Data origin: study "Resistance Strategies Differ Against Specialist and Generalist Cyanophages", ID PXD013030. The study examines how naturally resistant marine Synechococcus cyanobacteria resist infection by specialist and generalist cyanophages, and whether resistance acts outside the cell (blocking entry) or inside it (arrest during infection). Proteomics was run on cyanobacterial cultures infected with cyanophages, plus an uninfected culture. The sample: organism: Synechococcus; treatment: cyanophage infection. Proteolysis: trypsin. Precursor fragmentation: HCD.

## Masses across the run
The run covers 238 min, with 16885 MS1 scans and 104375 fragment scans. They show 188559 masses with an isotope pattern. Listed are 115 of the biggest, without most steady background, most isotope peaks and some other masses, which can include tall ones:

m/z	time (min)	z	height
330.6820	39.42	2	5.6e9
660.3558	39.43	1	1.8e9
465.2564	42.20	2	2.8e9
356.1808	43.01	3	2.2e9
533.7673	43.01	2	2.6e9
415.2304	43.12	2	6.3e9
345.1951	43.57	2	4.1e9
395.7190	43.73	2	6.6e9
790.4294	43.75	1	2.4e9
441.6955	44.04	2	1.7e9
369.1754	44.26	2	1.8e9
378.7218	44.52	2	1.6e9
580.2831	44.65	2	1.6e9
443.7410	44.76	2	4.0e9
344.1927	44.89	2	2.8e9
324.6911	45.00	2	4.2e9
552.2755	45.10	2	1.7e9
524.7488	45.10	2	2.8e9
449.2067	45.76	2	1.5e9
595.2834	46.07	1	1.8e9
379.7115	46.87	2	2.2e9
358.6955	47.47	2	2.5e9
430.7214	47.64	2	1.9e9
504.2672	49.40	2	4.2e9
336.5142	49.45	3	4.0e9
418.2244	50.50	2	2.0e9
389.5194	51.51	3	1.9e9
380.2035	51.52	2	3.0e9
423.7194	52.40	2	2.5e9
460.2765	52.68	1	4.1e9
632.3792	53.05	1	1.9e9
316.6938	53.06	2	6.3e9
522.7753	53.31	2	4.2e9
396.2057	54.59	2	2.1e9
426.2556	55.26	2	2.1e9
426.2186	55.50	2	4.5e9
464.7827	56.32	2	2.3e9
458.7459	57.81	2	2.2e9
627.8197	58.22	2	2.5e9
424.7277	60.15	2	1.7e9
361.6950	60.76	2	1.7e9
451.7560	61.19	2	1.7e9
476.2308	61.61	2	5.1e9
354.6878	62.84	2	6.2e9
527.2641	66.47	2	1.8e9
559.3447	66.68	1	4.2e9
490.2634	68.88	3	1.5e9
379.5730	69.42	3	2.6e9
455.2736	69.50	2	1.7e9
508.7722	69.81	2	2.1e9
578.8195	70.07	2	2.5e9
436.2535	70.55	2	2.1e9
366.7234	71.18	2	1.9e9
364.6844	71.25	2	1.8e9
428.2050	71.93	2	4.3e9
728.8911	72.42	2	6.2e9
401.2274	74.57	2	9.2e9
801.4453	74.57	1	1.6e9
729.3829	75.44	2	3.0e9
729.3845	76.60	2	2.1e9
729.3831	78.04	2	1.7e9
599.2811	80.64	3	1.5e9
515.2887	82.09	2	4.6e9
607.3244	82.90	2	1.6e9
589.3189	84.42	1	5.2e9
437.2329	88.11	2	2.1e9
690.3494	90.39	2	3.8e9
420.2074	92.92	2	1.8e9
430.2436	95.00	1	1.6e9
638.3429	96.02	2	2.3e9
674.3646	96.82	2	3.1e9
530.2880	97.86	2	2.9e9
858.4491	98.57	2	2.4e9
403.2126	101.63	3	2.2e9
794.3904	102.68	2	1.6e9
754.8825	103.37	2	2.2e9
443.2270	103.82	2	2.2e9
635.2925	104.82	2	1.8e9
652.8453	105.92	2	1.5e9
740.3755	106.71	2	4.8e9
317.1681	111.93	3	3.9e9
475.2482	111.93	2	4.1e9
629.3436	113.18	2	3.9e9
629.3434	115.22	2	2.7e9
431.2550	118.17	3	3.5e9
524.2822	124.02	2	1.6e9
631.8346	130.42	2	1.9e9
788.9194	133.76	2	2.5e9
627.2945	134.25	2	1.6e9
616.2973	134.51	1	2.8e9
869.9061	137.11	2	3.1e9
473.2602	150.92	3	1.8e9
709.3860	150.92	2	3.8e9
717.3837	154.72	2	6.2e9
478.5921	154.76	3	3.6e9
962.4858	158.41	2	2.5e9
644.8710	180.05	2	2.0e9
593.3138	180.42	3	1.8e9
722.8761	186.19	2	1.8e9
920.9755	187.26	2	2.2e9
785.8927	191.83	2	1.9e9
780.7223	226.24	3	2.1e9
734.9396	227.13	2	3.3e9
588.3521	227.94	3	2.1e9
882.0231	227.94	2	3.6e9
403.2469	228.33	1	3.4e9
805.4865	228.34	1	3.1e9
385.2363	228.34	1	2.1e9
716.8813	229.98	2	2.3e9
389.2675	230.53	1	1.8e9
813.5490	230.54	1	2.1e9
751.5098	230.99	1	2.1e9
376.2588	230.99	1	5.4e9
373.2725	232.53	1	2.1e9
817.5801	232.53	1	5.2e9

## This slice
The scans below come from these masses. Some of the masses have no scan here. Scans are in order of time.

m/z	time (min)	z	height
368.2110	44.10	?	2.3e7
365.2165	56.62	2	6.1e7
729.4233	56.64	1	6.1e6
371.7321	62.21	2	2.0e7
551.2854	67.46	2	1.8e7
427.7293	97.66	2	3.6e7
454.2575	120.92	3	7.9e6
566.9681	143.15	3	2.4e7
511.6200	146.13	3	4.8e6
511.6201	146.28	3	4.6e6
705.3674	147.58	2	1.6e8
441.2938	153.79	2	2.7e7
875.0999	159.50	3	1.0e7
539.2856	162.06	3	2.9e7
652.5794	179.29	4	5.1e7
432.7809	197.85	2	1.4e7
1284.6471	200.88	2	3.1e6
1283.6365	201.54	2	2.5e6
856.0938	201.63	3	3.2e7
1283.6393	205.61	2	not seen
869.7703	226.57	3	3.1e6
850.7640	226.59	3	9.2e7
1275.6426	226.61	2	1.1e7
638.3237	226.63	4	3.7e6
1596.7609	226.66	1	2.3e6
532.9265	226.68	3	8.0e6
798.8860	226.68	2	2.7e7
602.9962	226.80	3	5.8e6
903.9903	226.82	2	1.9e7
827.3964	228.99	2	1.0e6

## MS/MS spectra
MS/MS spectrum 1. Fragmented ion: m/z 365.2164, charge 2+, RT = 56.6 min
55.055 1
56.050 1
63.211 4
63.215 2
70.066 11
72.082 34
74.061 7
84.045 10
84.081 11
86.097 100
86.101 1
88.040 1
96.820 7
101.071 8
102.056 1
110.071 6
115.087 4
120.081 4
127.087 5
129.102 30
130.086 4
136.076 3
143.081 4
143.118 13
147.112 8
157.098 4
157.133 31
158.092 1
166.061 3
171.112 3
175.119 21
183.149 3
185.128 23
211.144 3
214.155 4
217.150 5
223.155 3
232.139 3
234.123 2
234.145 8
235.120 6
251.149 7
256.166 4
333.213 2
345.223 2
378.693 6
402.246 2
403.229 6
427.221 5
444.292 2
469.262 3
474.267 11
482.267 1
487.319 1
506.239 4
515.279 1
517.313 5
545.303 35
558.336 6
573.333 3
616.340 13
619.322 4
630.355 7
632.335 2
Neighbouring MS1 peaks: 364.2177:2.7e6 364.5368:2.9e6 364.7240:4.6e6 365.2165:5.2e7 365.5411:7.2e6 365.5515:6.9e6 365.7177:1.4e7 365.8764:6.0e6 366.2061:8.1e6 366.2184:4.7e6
Labelled peaks: y1 = 175.12 | y3 = 403.23 | y4 = 474.27 | y5 = 545.30 | y6 = 616.34 | b2 = 185.13 | b3 = 256.17 | y1-17 = 158.09 | a2 = 157.13 | int AA-28 = 115.09 | int AA = 143.08 | imm L/I = 86.10 | imm D = 88.04
Best candidate: LAAALDR
Assignment confidence: 99%
Alternative assignments: -

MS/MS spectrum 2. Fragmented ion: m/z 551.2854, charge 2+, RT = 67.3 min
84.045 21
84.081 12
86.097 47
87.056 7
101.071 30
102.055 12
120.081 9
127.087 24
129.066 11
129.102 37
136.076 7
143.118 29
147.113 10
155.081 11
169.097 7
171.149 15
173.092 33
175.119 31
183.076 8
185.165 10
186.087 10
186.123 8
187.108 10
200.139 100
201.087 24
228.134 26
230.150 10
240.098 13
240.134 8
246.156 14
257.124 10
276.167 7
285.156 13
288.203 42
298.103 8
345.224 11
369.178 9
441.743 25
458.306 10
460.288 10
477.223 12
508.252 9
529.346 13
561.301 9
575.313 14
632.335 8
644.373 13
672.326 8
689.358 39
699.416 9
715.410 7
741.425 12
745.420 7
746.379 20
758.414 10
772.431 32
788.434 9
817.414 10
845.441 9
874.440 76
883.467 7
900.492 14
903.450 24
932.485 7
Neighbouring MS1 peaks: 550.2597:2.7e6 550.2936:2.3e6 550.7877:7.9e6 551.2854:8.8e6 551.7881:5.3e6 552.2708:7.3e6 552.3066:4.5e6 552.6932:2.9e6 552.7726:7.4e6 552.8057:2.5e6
Labelled peaks: y1 = 175.12 | y2 = 288.20 | y5 = 561.30 | y6 = 689.36 | y7 = 746.38 | y8 = 817.41 | y9 = 874.44 | b2 = 228.13 | b3 = 285.16 | y6-17 = 672.33 | a1 = 87.06 | a2 = 200.14 | int GAG = 186.09 | int AGQ = 257.12 | imm Q-17 = 84.05 | imm L/I = 86.10 | imm Q = 101.07
Best candidate: (cam)-GLGAGQASDLR
Assignment confidence: 65%
Alternative assignments: -

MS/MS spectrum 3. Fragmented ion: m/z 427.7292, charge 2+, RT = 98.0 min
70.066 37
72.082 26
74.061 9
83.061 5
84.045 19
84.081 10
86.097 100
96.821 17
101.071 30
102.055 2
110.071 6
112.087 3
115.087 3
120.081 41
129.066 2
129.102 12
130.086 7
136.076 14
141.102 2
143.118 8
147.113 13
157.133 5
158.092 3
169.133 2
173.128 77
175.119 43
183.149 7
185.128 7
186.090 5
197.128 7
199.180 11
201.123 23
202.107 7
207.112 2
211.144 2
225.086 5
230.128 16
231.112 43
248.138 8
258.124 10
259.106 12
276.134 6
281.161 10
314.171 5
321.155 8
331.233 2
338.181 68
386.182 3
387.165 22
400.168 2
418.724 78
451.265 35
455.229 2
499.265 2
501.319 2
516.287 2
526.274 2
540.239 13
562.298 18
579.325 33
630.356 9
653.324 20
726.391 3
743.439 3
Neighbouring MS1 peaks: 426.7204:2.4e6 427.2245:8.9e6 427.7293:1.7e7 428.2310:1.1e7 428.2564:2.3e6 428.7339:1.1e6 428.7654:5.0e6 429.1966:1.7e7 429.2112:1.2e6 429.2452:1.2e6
Labelled peaks: no assignments
Best candidate: not identified

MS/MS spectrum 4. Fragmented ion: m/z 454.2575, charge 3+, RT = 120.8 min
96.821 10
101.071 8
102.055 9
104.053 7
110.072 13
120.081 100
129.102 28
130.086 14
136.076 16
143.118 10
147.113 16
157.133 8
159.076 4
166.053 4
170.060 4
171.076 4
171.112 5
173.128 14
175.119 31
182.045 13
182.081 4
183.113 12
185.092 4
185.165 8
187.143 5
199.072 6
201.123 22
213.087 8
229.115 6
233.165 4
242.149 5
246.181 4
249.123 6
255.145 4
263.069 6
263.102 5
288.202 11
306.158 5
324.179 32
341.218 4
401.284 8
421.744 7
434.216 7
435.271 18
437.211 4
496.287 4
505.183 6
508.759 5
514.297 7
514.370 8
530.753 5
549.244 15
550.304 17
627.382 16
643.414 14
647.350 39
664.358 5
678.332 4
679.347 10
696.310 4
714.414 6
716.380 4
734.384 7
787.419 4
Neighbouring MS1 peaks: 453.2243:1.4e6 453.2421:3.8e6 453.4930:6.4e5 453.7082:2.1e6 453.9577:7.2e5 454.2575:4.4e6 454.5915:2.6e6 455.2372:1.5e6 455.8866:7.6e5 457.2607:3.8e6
Labelled peaks: y1 = 175.12 | y2 = 288.20 | y3 = 435.27 | y5 = 647.35 | y5^2 = 324.18 | y6 = 734.38 | b5 = 514.30 | b6 = 627.38 | b7 = 714.41 | b5-18 = 496.29 | int SL-28 = 173.13 | int SL-18 = 183.11 | int SP = 185.09 | int SL = 201.12 | int PD = 213.09 | int LQ = 242.15 | int DF = 263.10 | imm Q = 101.07 | imm F = 120.08
Best candidate: KLQGSLSPDFIR
Assignment confidence: 99%
Alternative assignments: -

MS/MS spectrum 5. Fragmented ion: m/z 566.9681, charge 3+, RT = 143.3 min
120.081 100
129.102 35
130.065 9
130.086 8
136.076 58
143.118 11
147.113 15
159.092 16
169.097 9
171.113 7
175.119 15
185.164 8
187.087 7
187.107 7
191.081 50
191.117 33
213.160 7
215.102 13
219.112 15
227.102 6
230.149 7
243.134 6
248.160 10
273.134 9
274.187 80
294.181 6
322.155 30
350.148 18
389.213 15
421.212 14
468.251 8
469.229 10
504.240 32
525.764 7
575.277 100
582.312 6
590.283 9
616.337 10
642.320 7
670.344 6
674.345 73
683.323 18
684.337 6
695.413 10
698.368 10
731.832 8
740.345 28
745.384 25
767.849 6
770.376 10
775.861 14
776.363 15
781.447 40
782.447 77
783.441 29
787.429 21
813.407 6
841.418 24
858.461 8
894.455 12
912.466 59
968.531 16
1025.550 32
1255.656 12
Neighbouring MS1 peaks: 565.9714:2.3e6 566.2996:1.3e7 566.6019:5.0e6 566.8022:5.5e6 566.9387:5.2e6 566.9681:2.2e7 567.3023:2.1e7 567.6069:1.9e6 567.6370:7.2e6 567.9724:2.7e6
Labelled peaks: y1 = 175.12 | y2 = 274.19 | y3 = 389.21 | y4 = 504.24 | y5 = 575.28 | y6 = 674.35 | y7 = 787.43 | y11 = 1255.66 | b2 = 215.10 | b6 = 670.34 | b8 = 912.47 | b9 = 1025.55 | b8-18 = 894.46 | a2 = 187.11 | int PELE = 469.23 | int PELEI = 582.31
Best candidate: VDTKPELEIVADDVR
Assignment confidence: 99%
Alternative assignments: -

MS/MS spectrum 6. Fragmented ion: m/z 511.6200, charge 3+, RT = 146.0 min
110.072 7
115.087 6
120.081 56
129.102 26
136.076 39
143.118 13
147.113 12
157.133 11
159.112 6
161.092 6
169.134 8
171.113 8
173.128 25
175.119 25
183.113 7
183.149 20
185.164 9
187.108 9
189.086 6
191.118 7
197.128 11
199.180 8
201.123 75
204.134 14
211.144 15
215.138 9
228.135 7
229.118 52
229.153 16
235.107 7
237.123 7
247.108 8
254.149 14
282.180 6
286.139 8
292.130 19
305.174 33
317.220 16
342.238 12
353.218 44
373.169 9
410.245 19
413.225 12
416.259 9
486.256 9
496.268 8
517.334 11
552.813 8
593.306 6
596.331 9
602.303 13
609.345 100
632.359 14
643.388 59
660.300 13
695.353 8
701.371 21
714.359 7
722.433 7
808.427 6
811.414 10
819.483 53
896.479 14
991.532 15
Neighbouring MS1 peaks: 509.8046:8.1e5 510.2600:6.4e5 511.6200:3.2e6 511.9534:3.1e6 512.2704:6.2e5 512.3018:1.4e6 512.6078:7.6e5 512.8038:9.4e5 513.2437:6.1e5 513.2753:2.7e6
Labelled peaks: y1 = 175.12 | y3 = 413.23 | y5 = 609.35 | y5^2 = 305.17 | y6 = 722.43 | y7 = 819.48 | y7^2 = 410.25 | y9 = 991.53 | y9^2 = 496.27 | y10^2 = 552.81 | y11^2 = 596.33 | b2 = 229.12 | b7 = 714.36 | b8 = 811.41 | a2 = 201.12 | int LGD = 286.14 | int SLGD = 373.17 | imm H = 110.07
Best candidate: VELSLGDPLPVHTR
Assignment confidence: 99%
Alternative assignments: -

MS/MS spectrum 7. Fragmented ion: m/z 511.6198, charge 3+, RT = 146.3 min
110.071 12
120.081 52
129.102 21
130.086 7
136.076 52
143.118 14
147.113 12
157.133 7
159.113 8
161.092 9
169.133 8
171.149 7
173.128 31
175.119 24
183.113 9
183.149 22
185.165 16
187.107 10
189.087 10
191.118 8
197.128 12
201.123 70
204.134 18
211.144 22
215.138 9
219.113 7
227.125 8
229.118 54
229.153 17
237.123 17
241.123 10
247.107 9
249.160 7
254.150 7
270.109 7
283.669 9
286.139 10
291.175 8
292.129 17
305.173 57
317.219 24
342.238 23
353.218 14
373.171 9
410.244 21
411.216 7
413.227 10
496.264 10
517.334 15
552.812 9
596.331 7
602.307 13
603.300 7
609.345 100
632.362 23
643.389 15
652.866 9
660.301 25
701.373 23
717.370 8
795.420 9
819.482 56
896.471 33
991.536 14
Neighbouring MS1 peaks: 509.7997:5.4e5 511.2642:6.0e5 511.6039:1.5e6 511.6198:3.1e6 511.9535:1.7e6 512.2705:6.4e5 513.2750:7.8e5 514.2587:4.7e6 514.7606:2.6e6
The same precursor as scan 6 and at about the same time. The peaks in common include scan 6's y5, y5^2, y7, y7^2, y9, y9^2, y10^2 and y11^2.
Labelled peaks: y1 = 175.12 | y3 = 413.23 | y5 = 609.35 | y5^2 = 305.17 | y7 = 819.48 | y7^2 = 410.24 | y9 = 991.54 | y9^2 = 496.26 | y10^2 = 552.81 | y11^2 = 596.33 | y12^2 = 652.87 | b2 = 229.12 | a2 = 201.12 | int GDP = 270.11 | int LGD = 286.14 | int SLGD = 373.17 | imm H = 110.07
Best candidate: VELSLGDPLPVHTR
Assignment confidence: 99%
Alternative assignments: -

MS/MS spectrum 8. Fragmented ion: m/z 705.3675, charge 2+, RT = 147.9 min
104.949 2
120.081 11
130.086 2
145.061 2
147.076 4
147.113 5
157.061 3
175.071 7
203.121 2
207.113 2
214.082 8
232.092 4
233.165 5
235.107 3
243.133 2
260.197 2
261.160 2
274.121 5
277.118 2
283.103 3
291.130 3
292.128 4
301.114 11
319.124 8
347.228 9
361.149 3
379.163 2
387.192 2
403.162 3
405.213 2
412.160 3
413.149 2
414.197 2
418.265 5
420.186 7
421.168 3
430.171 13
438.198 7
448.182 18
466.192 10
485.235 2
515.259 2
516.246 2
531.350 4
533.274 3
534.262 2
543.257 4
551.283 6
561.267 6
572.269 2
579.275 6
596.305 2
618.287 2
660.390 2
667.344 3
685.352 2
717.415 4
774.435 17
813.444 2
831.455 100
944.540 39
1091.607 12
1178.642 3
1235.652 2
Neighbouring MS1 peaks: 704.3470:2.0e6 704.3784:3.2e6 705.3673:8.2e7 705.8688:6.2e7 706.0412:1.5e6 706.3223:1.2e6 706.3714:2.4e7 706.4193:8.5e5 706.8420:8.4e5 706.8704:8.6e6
Labelled peaks: no assignments
Best candidate: unknown

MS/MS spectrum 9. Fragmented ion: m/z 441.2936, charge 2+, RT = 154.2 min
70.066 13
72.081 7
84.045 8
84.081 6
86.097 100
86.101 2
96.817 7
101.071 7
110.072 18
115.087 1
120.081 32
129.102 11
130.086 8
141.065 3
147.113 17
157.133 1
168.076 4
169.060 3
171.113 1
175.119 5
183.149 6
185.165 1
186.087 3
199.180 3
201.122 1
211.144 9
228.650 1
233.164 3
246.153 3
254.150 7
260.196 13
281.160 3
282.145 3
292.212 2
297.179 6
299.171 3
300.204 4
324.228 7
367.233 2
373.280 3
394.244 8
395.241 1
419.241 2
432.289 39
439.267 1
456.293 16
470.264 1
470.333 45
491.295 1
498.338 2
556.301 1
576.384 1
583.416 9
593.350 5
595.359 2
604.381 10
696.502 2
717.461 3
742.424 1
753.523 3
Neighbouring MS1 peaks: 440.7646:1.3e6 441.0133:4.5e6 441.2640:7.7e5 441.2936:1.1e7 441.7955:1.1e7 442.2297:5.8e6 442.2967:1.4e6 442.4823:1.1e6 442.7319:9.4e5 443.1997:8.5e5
Labelled peaks: y1 = 147.11 | y2 = 260.20 | y3 = 373.28 | y4 = 470.33 | y5 = 583.42 | y5^2 = 292.21 | y6 = 696.50 | y7 = 753.52 | b2 = 186.09 | b3 = 299.17 | y1-18 = 129.10 | y1-17 = 130.09 | b2-18 = 168.08 | b2-17 = 169.06 | b3-18 = 281.16 | b3-17 = 282.15 | b4-18 = 394.24 | b5-18 = 491.30 | b6-18 = 604.38 | b7-18 = 717.46 | a1 = 101.07 | precursor-18^2 = 432.29 | int GI = 171.11 | int LP-28 = 183.15 | int LP = 211.14 | int ILP = 324.23 | imm P = 70.07 | imm Q-17 = 84.05 | imm K-17 = 84.08 | imm L/I = 86.10
Best candidate: QGILPLLK
Assignment confidence: 99%
Alternative assignments: -

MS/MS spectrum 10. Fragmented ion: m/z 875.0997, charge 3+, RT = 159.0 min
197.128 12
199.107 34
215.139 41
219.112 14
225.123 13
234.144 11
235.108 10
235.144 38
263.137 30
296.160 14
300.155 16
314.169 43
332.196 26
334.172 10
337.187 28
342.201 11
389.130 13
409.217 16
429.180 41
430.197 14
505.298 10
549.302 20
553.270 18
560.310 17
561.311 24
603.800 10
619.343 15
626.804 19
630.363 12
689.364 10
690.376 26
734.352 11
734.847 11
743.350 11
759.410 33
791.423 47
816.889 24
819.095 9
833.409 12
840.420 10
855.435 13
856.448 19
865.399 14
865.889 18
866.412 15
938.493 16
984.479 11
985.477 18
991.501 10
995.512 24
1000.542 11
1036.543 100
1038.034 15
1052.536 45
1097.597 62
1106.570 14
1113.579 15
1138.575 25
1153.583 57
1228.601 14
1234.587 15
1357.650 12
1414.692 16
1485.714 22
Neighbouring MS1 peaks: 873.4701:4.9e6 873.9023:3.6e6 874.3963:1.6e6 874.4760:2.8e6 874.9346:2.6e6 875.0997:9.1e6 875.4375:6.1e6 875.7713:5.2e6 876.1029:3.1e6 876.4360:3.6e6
Labelled peaks: y2 = 234.14 | y5 = 505.30 | y6 = 619.34 | y7 = 690.38 | y8 = 791.42 | y9 = 938.49 | y10 = 995.51 | y11 = 1052.54 | y12 = 1153.58 | y16^2 = 833.41 | b3 = 300.16 | b2-18 = 225.12 | b4-18 = 429.18 | a2 = 215.14
Best candidate: ELGM(ox)PIIM(cam)HDFITGGFTANTGLSK
Assignment confidence: 35%
Alternative assignments: ELGM(ox)PIIMH(cam)DFITGGFTANTGLSK - 10%

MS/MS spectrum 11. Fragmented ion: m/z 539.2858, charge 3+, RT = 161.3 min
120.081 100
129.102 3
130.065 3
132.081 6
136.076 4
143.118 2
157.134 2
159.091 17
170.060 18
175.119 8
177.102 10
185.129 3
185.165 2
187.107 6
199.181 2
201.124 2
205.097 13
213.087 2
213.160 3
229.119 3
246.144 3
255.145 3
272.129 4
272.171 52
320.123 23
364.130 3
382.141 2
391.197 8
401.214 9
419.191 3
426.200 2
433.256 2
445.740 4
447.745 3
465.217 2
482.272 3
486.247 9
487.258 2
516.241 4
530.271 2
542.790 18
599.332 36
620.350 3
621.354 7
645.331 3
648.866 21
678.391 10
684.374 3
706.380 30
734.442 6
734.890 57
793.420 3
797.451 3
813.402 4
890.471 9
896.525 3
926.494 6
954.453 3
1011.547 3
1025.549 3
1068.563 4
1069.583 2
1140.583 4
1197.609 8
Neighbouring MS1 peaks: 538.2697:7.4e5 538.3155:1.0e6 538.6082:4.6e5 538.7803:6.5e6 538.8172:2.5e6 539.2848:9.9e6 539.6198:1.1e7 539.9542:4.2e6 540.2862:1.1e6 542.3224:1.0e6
Labelled peaks: y1 = 175.12 | y2 = 272.17 | y3 = 401.21 | y4 = 516.24 | y8^2 = 486.25 | y9^2 = 542.79 | y10^2 = 599.33 | y11^2 = 648.87 | y12^2 = 706.38 | y13^2 = 734.89 | b2 = 205.10 | b3 = 320.12 | b4 = 419.19 | y2-17 = 255.15 | y8-17 = 954.45 | a2 = 177.10 | a4 = 391.20 | int IA-28 = 157.13 | int IA = 185.13 | int VL-28 = 185.17 | int VL = 213.16 | imm F = 120.08
Best candidate: FGDVLIAIRDDEPR
Assignment confidence: 99%
Alternative assignments: -

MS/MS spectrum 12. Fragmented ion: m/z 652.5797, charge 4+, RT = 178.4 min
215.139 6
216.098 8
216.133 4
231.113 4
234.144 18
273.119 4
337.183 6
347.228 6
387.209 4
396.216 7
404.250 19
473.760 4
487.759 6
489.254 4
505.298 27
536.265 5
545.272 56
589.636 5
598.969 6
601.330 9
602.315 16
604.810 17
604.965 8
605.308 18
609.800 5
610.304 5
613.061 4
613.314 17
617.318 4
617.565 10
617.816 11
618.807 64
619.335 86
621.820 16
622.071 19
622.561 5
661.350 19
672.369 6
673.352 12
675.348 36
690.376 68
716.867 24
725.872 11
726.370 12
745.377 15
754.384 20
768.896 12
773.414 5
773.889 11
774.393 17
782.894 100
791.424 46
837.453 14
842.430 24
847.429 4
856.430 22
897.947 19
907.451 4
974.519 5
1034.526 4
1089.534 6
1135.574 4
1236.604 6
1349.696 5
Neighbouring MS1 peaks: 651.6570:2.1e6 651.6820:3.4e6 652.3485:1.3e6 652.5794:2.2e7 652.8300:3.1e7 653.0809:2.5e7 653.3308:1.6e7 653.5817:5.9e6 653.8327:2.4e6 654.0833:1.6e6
Labelled peaks: y2 = 234.14 | y3 = 347.23 | y4 = 404.25 | y5 = 505.30 | y6 = 619.34 | y7 = 690.38 | y8 = 791.42 | y8^2 = 396.22 | y2-18 = 216.13 | y6-18 = 601.33 | y6-17 = 602.32 | y7-18 = 672.37 | y7-17 = 673.35 | y7-17^2 = 337.18 | y8-18 = 773.41 | y8-17 = 774.39 | y8-18^2 = 387.21 | y10-18^2 = 489.25 | y11-18 = 1034.53 | y12-18 = 1135.57 | int TGG = 216.10 | int NTG = 273.12
Best candidate: (cam)-ELGMPIIMHDFITGGFTANTGLSK
Assignment confidence: 20%
Alternative assignments: ELGMPIIMH(cam)DFITGGFTANTGLSK - 10%

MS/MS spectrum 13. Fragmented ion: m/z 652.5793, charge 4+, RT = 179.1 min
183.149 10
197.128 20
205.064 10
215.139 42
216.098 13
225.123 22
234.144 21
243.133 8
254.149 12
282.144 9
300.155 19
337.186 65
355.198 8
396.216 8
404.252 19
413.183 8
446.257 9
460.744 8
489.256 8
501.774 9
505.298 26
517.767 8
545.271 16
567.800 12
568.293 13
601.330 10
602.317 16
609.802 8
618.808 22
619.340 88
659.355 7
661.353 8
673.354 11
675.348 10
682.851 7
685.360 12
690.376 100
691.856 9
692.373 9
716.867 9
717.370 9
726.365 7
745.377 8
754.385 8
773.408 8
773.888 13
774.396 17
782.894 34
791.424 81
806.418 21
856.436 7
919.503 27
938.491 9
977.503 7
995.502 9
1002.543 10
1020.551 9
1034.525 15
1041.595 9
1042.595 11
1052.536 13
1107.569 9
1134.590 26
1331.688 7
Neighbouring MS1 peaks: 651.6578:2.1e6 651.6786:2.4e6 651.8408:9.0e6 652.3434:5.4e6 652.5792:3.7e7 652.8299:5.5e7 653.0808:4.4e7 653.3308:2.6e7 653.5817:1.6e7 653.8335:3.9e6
Labelled peaks: y2 = 234.14 | y4 = 404.25 | y5 = 505.30 | y6 = 619.34 | y7 = 690.38 | y8 = 791.42 | y8^2 = 396.22 | y9 = 938.49 | y11 = 1052.54 | y20^3 = 726.37 | b2 = 243.13 | b3 = 300.16 | y6-18 = 601.33 | y6-17 = 602.32 | y7-17 = 673.35 | y8-18 = 773.41 | y8-17 = 774.40 | y9-18^2 = 460.74 | y10-18 = 977.50 | y10-18^2 = 489.26 | y11-18 = 1034.53 | y11-18^2 = 517.77 | y12-18^2 = 568.29 | b2-18 = 225.12 | b3-18 = 282.14 | b4-18 = 413.18 | a2 = 215.14 | int NT = 216.10
Best candidate: ELGMPIIMH(cam)DFITGGFTANTGLSK
Assignment confidence: 45%
Alternative assignments: ELGMPIIM(cam)HDFITGGFTANTGLSK - 15%; ELGMPIIMHD(cam)FITGGFTANTGLSK - 10%

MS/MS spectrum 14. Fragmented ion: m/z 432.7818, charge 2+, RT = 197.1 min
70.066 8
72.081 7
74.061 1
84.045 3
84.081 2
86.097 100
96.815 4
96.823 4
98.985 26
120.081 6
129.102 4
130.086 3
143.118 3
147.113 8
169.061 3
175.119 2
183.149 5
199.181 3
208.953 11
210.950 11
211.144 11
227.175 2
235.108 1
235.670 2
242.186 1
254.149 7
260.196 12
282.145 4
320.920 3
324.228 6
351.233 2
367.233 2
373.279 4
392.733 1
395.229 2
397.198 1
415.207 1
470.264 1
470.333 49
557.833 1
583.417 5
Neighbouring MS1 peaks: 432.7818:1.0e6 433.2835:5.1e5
Against scan 9, this peptide measures about 17.02 Da lighter. The peaks in common include scan 9's y1, y2, y3, y4 and y5. Moved by the same mass: that scan's b2 to 169.06, b3 to 282.15.
Labelled peaks: y1 = 147.11 | y2 = 260.20 | y3 = 373.28 | y4 = 470.33 | y4^2 = 235.67 | y5 = 583.42 | b2 = 169.06 | b3 = 282.15 | b4 = 395.23 | y1-18 = 129.10 | y1-17 = 130.09 | y2-18 = 242.19 | a1 = 84.05 | a3 = 254.15 | a4 = 367.23 | int LP-28 = 183.15 | int IL-28 = 199.18 | int LP = 211.14 | int IL = 227.18 | int ILP = 324.23 | imm P = 70.07 | imm K-17 = 84.08 | imm L/I = 86.10
Best candidate: (pyro)-QGILPLLK
Assignment confidence: 99%
Alternative assignments: -

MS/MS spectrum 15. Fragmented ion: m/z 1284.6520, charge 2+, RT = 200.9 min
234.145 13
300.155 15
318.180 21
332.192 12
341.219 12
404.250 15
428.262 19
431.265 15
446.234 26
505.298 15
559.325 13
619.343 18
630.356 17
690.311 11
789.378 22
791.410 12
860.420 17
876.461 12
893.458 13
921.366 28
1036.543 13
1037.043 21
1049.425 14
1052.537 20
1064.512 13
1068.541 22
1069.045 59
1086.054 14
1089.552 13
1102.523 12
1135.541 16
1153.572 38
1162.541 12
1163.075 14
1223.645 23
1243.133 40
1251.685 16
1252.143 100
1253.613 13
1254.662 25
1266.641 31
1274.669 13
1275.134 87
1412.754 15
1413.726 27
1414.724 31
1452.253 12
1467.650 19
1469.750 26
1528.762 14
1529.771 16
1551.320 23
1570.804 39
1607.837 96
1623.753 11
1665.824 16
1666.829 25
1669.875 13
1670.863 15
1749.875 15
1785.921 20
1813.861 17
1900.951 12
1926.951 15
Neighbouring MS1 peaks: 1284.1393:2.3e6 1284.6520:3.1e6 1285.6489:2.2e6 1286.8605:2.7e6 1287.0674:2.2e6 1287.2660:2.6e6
Labelled peaks: y2 = 234.15 | y4 = 404.25 | y5 = 505.30 | y6 = 619.34 | y11 = 1052.54 | y12 = 1153.57 | y14 = 1413.73 | y15 = 1528.76 | y16 = 1665.82 | y20^2 = 1068.54 | b3 = 300.16 | y20-64^2 = 1036.54 | precursor-17^2 = 1275.13 | y20-64^2 isotope = 1037.04 | y20^2 isotope = 1069.05 | y14 isotope = 1414.72 | y15 isotope = 1529.77 | y16 isotope = 1666.83
Best candidate: ELGMPIIM(ox)HDFITGGFTANTGLSK selected as M+2
Assignment confidence: 90%
Alternative assignments: -

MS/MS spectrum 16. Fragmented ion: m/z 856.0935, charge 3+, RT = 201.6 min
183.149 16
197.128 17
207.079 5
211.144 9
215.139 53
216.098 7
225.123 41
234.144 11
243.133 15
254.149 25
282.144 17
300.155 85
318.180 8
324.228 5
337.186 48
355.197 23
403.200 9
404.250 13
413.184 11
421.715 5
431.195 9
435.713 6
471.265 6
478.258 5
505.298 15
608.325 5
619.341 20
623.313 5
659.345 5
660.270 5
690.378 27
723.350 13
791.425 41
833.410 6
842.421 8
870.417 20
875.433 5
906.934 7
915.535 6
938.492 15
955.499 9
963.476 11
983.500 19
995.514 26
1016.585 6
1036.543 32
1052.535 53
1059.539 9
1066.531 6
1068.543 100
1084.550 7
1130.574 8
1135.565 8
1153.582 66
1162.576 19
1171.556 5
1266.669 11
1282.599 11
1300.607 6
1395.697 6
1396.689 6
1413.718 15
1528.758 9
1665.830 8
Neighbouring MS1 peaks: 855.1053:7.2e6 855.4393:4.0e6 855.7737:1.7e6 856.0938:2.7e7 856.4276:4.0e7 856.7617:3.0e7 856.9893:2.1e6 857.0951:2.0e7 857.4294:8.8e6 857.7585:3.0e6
Labelled peaks: y2 = 234.14 | y4 = 404.25 | y5 = 505.30 | y6 = 619.34 | y7 = 690.38 | y8 = 791.43 | y9 = 938.49 | y10 = 995.51 | y11 = 1052.54 | y12 = 1153.58 | y13 = 1266.67 | y15 = 1528.76 | y16 = 1665.83 | y16^2 = 833.41 | y17^2 = 906.93 | y18^2 = 963.48 | y20^2 = 1068.54 | y22^2 = 1162.58 | b2 = 243.13 | b3 = 300.16 | b4 = 431.20 | b11 = 1300.61 | y12-18 = 1135.57 | y20-64^2 = 1036.54 | y20-18^2 = 1059.54 | y22-64^2 = 1130.57 | b2-18 = 225.12 | b3-18 = 282.14 | b4-18 = 413.18 | b11-18 = 1282.60 | a2 = 215.14 | a4 = 403.20 | int PI-28 = 183.15 | int PI = 211.14 | int NT = 216.10 | int PII = 324.23 | int PIIM(ox) = 471.27 | int PIIM(ox)H = 608.33 | int PIIM(ox)HD = 723.35
Best candidate: ELGMPIIM(ox)HDFITGGFTANTGLSK
Assignment confidence: 99%
Alternative assignments: -

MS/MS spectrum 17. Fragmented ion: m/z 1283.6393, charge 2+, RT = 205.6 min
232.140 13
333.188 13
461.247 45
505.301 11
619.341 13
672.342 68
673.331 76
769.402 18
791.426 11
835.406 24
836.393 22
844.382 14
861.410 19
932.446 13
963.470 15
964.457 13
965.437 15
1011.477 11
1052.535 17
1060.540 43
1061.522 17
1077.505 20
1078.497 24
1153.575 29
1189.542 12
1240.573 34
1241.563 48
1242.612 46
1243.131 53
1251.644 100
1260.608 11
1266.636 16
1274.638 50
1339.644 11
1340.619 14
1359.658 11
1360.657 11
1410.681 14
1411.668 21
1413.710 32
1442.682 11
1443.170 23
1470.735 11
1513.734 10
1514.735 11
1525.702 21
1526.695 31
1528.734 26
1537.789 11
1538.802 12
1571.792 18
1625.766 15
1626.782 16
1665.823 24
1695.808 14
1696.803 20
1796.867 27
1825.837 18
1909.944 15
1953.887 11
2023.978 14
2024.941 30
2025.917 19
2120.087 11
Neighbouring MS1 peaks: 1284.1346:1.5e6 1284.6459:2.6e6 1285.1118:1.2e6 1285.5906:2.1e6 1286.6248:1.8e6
Same neutral mass as scan 16, in a different charge state, but 4 min later. A modification may sit on another residue here, which would move the fragments between the two sites. The peaks in common include scan 16's y5, y6, y8, y11, y12 and y16.
Labelled peaks: y5 = 505.30 | y6 = 619.34 | y8 = 791.43 | y11 = 1052.54 | y12 = 1153.58 | y16 = 1665.82 | y17 = 1796.87 | y18 = 1909.94 | y20 = 2120.09 | y20^2 = 1060.54 | b13 = 1514.74 | precursor-64^2 = 1251.64 | precursor-18^2 = 1274.64
Best candidate: ELGM(ox)PIIMHDFITGGFTANTGLSK
Assignment confidence: 90%
Alternative assignments: -

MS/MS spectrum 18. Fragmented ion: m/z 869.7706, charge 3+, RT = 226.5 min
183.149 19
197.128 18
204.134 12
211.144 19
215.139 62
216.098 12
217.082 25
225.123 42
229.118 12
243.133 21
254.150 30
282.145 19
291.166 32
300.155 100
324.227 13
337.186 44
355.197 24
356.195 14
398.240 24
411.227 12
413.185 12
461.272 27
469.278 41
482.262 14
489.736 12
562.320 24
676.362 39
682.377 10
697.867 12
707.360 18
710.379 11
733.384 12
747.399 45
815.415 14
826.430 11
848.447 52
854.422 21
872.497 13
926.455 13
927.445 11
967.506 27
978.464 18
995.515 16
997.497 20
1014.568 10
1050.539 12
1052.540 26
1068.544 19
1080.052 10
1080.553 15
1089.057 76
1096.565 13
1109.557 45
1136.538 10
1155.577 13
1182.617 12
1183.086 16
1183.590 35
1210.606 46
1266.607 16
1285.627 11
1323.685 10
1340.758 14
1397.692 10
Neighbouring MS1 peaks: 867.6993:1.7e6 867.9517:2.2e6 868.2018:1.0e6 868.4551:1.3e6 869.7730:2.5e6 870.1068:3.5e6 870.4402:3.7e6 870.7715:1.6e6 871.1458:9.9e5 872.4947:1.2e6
Labelled peaks: no assignments
Best candidate: not identified

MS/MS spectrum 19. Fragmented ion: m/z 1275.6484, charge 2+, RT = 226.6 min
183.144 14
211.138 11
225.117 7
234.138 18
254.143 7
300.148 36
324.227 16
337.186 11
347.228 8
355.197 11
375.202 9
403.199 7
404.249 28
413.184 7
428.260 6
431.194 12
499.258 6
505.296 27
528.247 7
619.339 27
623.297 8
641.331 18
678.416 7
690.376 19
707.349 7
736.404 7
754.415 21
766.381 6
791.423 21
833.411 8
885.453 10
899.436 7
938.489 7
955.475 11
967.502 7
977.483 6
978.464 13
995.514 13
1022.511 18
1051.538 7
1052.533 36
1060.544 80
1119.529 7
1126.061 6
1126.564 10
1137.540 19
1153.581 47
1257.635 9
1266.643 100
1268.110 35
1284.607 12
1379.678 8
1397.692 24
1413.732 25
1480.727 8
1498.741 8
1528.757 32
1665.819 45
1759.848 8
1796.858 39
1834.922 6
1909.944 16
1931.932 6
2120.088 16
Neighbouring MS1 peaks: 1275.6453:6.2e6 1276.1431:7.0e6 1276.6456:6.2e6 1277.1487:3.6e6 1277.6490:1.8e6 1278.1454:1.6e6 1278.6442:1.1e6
Compared with scan 16, this peptide measures about 15.98 Da lighter. The peaks in common include scan 16's y8, y9, y10, y11, y12, y15, y16 and y16^2. Shifted by that mass, divided by the ion's charge: that scan's b11 to 1284.61, y18^2 to 955.48, y20^2 to 1060.54.
Labelled peaks: y3 = 347.23 | y4 = 404.25 | y5 = 505.30 | y6 = 619.34 | y7 = 690.38 | y8 = 791.42 | y9 = 938.49 | y10 = 995.51 | y11 = 1052.53 | y12 = 1153.58 | y14 = 1413.73 | y15 = 1528.76 | y16 = 1665.82 | y16^2 = 833.41 | y17 = 1796.86 | y18 = 1909.94 | y18^2 = 955.48 | y20 = 2120.09 | y20^2 = 1060.54 | y21^2 = 1126.06 | b4 = 431.19 | b5 = 528.25 | b6 = 641.33 | b7 = 754.42 | b8 = 885.45 | b9 = 1022.51 | b10 = 1137.54 | b11 = 1284.61 | b12 = 1397.69 | b13 = 1498.74 | b16 = 1759.85 | b18 = 1931.93 | y20-18^2 = 1051.54 | b4-18 = 413.18 | b7-18 = 736.40 | b10-18 = 1119.53 | b12-18 = 1379.68 | b13-18 = 1480.73 | a4 = 403.20 | int PII = 324.23 | int PIIMHD = 707.35 | y21^2 isotope = 1126.56
Best candidate: ELGMPIIMHDFITGGFTANTGLSK
Assignment confidence: 90%
Alternative assignments: -

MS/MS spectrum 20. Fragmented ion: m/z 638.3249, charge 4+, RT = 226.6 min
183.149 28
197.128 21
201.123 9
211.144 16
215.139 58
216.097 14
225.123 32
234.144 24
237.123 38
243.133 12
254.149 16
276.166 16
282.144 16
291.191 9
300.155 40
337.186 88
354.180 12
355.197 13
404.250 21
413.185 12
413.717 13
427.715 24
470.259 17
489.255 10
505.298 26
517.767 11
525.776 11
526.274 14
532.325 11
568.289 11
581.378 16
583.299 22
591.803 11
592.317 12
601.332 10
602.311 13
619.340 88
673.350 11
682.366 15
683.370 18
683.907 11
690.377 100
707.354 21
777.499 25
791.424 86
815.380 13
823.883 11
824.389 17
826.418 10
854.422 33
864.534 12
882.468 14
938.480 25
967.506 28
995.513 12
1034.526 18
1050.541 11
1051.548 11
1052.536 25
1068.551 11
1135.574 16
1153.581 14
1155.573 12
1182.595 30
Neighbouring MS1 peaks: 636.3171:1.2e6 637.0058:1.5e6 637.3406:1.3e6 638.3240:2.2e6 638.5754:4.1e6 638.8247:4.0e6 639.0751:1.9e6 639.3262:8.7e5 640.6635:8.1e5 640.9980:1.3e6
The same neutral mass as scan 19, at another charge and at about the same time. Shared peaks include scan 19's y4, y5, y6, y7, y8, y10, y11 and y12.
Labelled peaks: y2 = 234.14 | y4 = 404.25 | y5 = 505.30 | y6 = 619.34 | y7 = 690.38 | y8 = 791.42 | y10 = 995.51 | y11 = 1052.54 | y12 = 1153.58 | b2 = 243.13 | b3 = 300.16 | y6-18 = 601.33 | y6-17 = 602.31 | y7-17 = 673.35 | y10-18^2 = 489.26 | y11-18 = 1034.53 | y11-18^2 = 517.77 | y12-18 = 1135.57 | y12-18^2 = 568.29 | y20-18^2 = 1051.55 | b2-18 = 225.12 | b3-18 = 282.14 | b4-18 = 413.19 | a2 = 215.14 | int PI-28 = 183.15 | int LS = 201.12 | int PI = 211.14 | int NT = 216.10 | int PIIMHD = 707.35
Best candidate: ELGMPIIMHDFITGGFTANTGLSK
Assignment confidence: 99%
Alternative assignments: -

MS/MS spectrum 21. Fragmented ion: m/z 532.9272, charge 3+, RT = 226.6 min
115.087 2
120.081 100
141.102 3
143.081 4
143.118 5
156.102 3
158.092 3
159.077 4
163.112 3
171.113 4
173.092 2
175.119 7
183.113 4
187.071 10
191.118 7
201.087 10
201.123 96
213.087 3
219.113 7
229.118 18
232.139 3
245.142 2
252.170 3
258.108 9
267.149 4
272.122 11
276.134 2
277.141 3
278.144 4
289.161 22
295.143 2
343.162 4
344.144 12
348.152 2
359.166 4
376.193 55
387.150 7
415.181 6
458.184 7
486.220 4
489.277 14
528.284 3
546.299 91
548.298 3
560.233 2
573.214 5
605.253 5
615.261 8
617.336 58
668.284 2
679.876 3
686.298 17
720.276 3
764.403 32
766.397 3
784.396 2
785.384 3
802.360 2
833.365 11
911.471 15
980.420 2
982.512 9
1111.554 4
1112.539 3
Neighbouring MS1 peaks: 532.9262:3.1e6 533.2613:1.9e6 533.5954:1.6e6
Labelled peaks: y1 = 175.12 | y2 = 232.14 | y3 = 289.16 | y4 = 376.19 | y5 = 489.28 | y5^2 = 245.14 | y6 = 546.30 | y7 = 617.34 | y8 = 764.40 | y9 = 911.47 | y10 = 982.51 | y11 = 1111.55 | b2 = 229.12 | b3 = 344.14 | b4 = 415.18 | b5 = 486.22 | b6 = 615.26 | b7 = 686.30 | b8 = 833.37 | y1-17 = 158.09 | y4-17 = 359.17 | y6-18 = 528.28 | b7-18 = 668.28 | a2 = 201.12 | int AA-28 = 115.09 | int AA = 143.08 | int GL-28 = 143.12 | int DA-28 = 159.08 | int GL = 171.11 | int AE-28 = 173.09 | int DA = 187.07 | int AF-28 = 191.12 | int AE = 201.09 | int AF = 219.11 | int DAA = 258.11 | int FF-28 = 267.15 | int AAE = 272.12 | int FAG = 276.13 | int FF = 295.14 | int AAEA = 343.16 | int EAF = 348.15 | int DAAE = 387.15 | imm F = 120.08
Best candidate: DIDAAEAFFAGLSGGR
Assignment confidence: 99%
Alternative assignments: -

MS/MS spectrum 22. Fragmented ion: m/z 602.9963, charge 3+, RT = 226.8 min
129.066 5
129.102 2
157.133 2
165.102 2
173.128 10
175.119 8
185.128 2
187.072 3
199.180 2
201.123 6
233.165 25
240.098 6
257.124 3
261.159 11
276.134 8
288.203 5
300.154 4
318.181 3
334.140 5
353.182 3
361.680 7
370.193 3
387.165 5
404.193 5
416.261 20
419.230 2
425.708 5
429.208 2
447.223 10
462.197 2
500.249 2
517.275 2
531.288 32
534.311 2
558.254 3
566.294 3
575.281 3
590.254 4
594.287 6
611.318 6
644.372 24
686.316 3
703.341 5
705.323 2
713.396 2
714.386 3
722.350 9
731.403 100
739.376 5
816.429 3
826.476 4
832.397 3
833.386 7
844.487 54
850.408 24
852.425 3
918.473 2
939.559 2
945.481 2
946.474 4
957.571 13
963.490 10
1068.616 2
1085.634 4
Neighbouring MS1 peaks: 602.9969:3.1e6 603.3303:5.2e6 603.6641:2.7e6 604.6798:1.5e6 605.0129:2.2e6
Labelled peaks: y1 = 175.12 | y2 = 288.20 | y3 = 416.26 | y4 = 531.29 | y5 = 644.37 | y6 = 731.40 | y7 = 844.49 | y8 = 957.57 | y9 = 1085.63 | b2 = 261.16 | b3 = 318.18 | b4 = 447.22 | b5 = 594.29 | b6 = 722.35 | b7 = 850.41 | b8 = 963.49 | y6-18 = 713.40 | y7-18 = 826.48 | y8-18 = 939.56 | y9-18^2 = 534.31 | b4-18 = 429.21 | b6-17 = 705.32 | b7-18 = 832.40 | b7-17 = 833.39 | b8-18 = 945.48 | b8-17 = 946.47 | a2 = 233.17 | a4 = 419.23 | a5 = 566.29 | int LS-28 = 173.13 | int GE = 187.07 | int LS = 201.12 | int QQ = 257.12 | int FQ = 276.13 | int LGE = 300.15 | int GEF = 334.14 | int FQQ = 404.19 | int GEFQ = 462.20 | int FQQL = 517.28
Best candidate: FLGEFQQLLSLDQLR
Assignment confidence: 99%
Alternative assignments: -

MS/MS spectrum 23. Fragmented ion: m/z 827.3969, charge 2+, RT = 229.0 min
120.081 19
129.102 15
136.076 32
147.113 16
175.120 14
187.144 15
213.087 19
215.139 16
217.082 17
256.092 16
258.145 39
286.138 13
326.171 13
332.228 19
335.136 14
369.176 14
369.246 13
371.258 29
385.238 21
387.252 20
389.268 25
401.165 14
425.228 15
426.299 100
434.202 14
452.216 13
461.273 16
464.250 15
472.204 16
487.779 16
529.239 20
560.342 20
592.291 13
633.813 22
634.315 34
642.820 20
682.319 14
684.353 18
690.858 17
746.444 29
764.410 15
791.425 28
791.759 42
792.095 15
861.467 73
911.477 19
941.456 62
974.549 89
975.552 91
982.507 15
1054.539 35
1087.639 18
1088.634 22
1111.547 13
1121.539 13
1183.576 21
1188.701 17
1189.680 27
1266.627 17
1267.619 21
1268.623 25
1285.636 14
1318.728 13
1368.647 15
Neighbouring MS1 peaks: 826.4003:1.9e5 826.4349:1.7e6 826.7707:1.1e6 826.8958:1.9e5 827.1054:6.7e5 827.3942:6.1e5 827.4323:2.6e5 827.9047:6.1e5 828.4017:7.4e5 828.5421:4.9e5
Labelled peaks: y1 = 175.12 | y8 = 764.41 | y9 = 911.48 | y10 = 982.51 | y11 = 1111.55 | y14 = 1368.65 | b2 = 286.14 | b3 = 401.17 | b4 = 472.20 | a2 = 258.15 | imm F = 120.08
Best candidate: (cam)-DIDAAEAFFAGLSGGR
Assignment confidence: 30%
Alternative assignments: D(cam)IDAAEAFFAGLSGGR - 5%

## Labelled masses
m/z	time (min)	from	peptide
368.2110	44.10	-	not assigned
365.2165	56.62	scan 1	LAAALDR
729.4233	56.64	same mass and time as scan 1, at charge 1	LAAALDR
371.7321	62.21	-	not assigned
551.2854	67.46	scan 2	(cam)-GLGAGQASDLR (uncertain)
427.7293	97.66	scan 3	not assigned
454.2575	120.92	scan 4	KLQGSLSPDFIR
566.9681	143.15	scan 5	VDTKPELEIVADDVR
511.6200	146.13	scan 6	VELSLGDPLPVHTR
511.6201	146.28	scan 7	VELSLGDPLPVHTR
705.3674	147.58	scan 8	not assigned
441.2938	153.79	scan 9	QGILPLLK
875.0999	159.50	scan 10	ELGM(ox)PIIM(cam)HDFITGGFTANTGLSK (only a guess)
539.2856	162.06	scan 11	FGDVLIAIRDDEPR
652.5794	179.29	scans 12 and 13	ELGMPIIMH(cam)DFITGGFTANTGLSK (only a guess)
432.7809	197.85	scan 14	(pyro)-QGILPLLK
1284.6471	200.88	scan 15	ELGMPIIM(ox)HDFITGGFTANTGLSK selected as M+2
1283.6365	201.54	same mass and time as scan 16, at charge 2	ELGMPIIM(ox)HDFITGGFTANTGLSK
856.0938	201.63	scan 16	ELGMPIIM(ox)HDFITGGFTANTGLSK
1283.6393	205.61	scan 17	ELGM(ox)PIIMHDFITGGFTANTGLSK
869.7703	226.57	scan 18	not assigned
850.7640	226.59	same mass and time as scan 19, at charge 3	ELGMPIIMHDFITGGFTANTGLSK
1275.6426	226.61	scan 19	ELGMPIIMHDFITGGFTANTGLSK
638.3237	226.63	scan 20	ELGMPIIMHDFITGGFTANTGLSK
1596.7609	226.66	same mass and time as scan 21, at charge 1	DIDAAEAFFAGLSGGR
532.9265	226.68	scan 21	DIDAAEAFFAGLSGGR
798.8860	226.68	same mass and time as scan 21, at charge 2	DIDAAEAFFAGLSGGR
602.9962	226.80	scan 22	FLGEFQQLLSLDQLR
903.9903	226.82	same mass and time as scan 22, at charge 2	FLGEFQQLLSLDQLR
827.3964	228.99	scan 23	(cam)-DIDAAEAFFAGLSGGR (only a guess)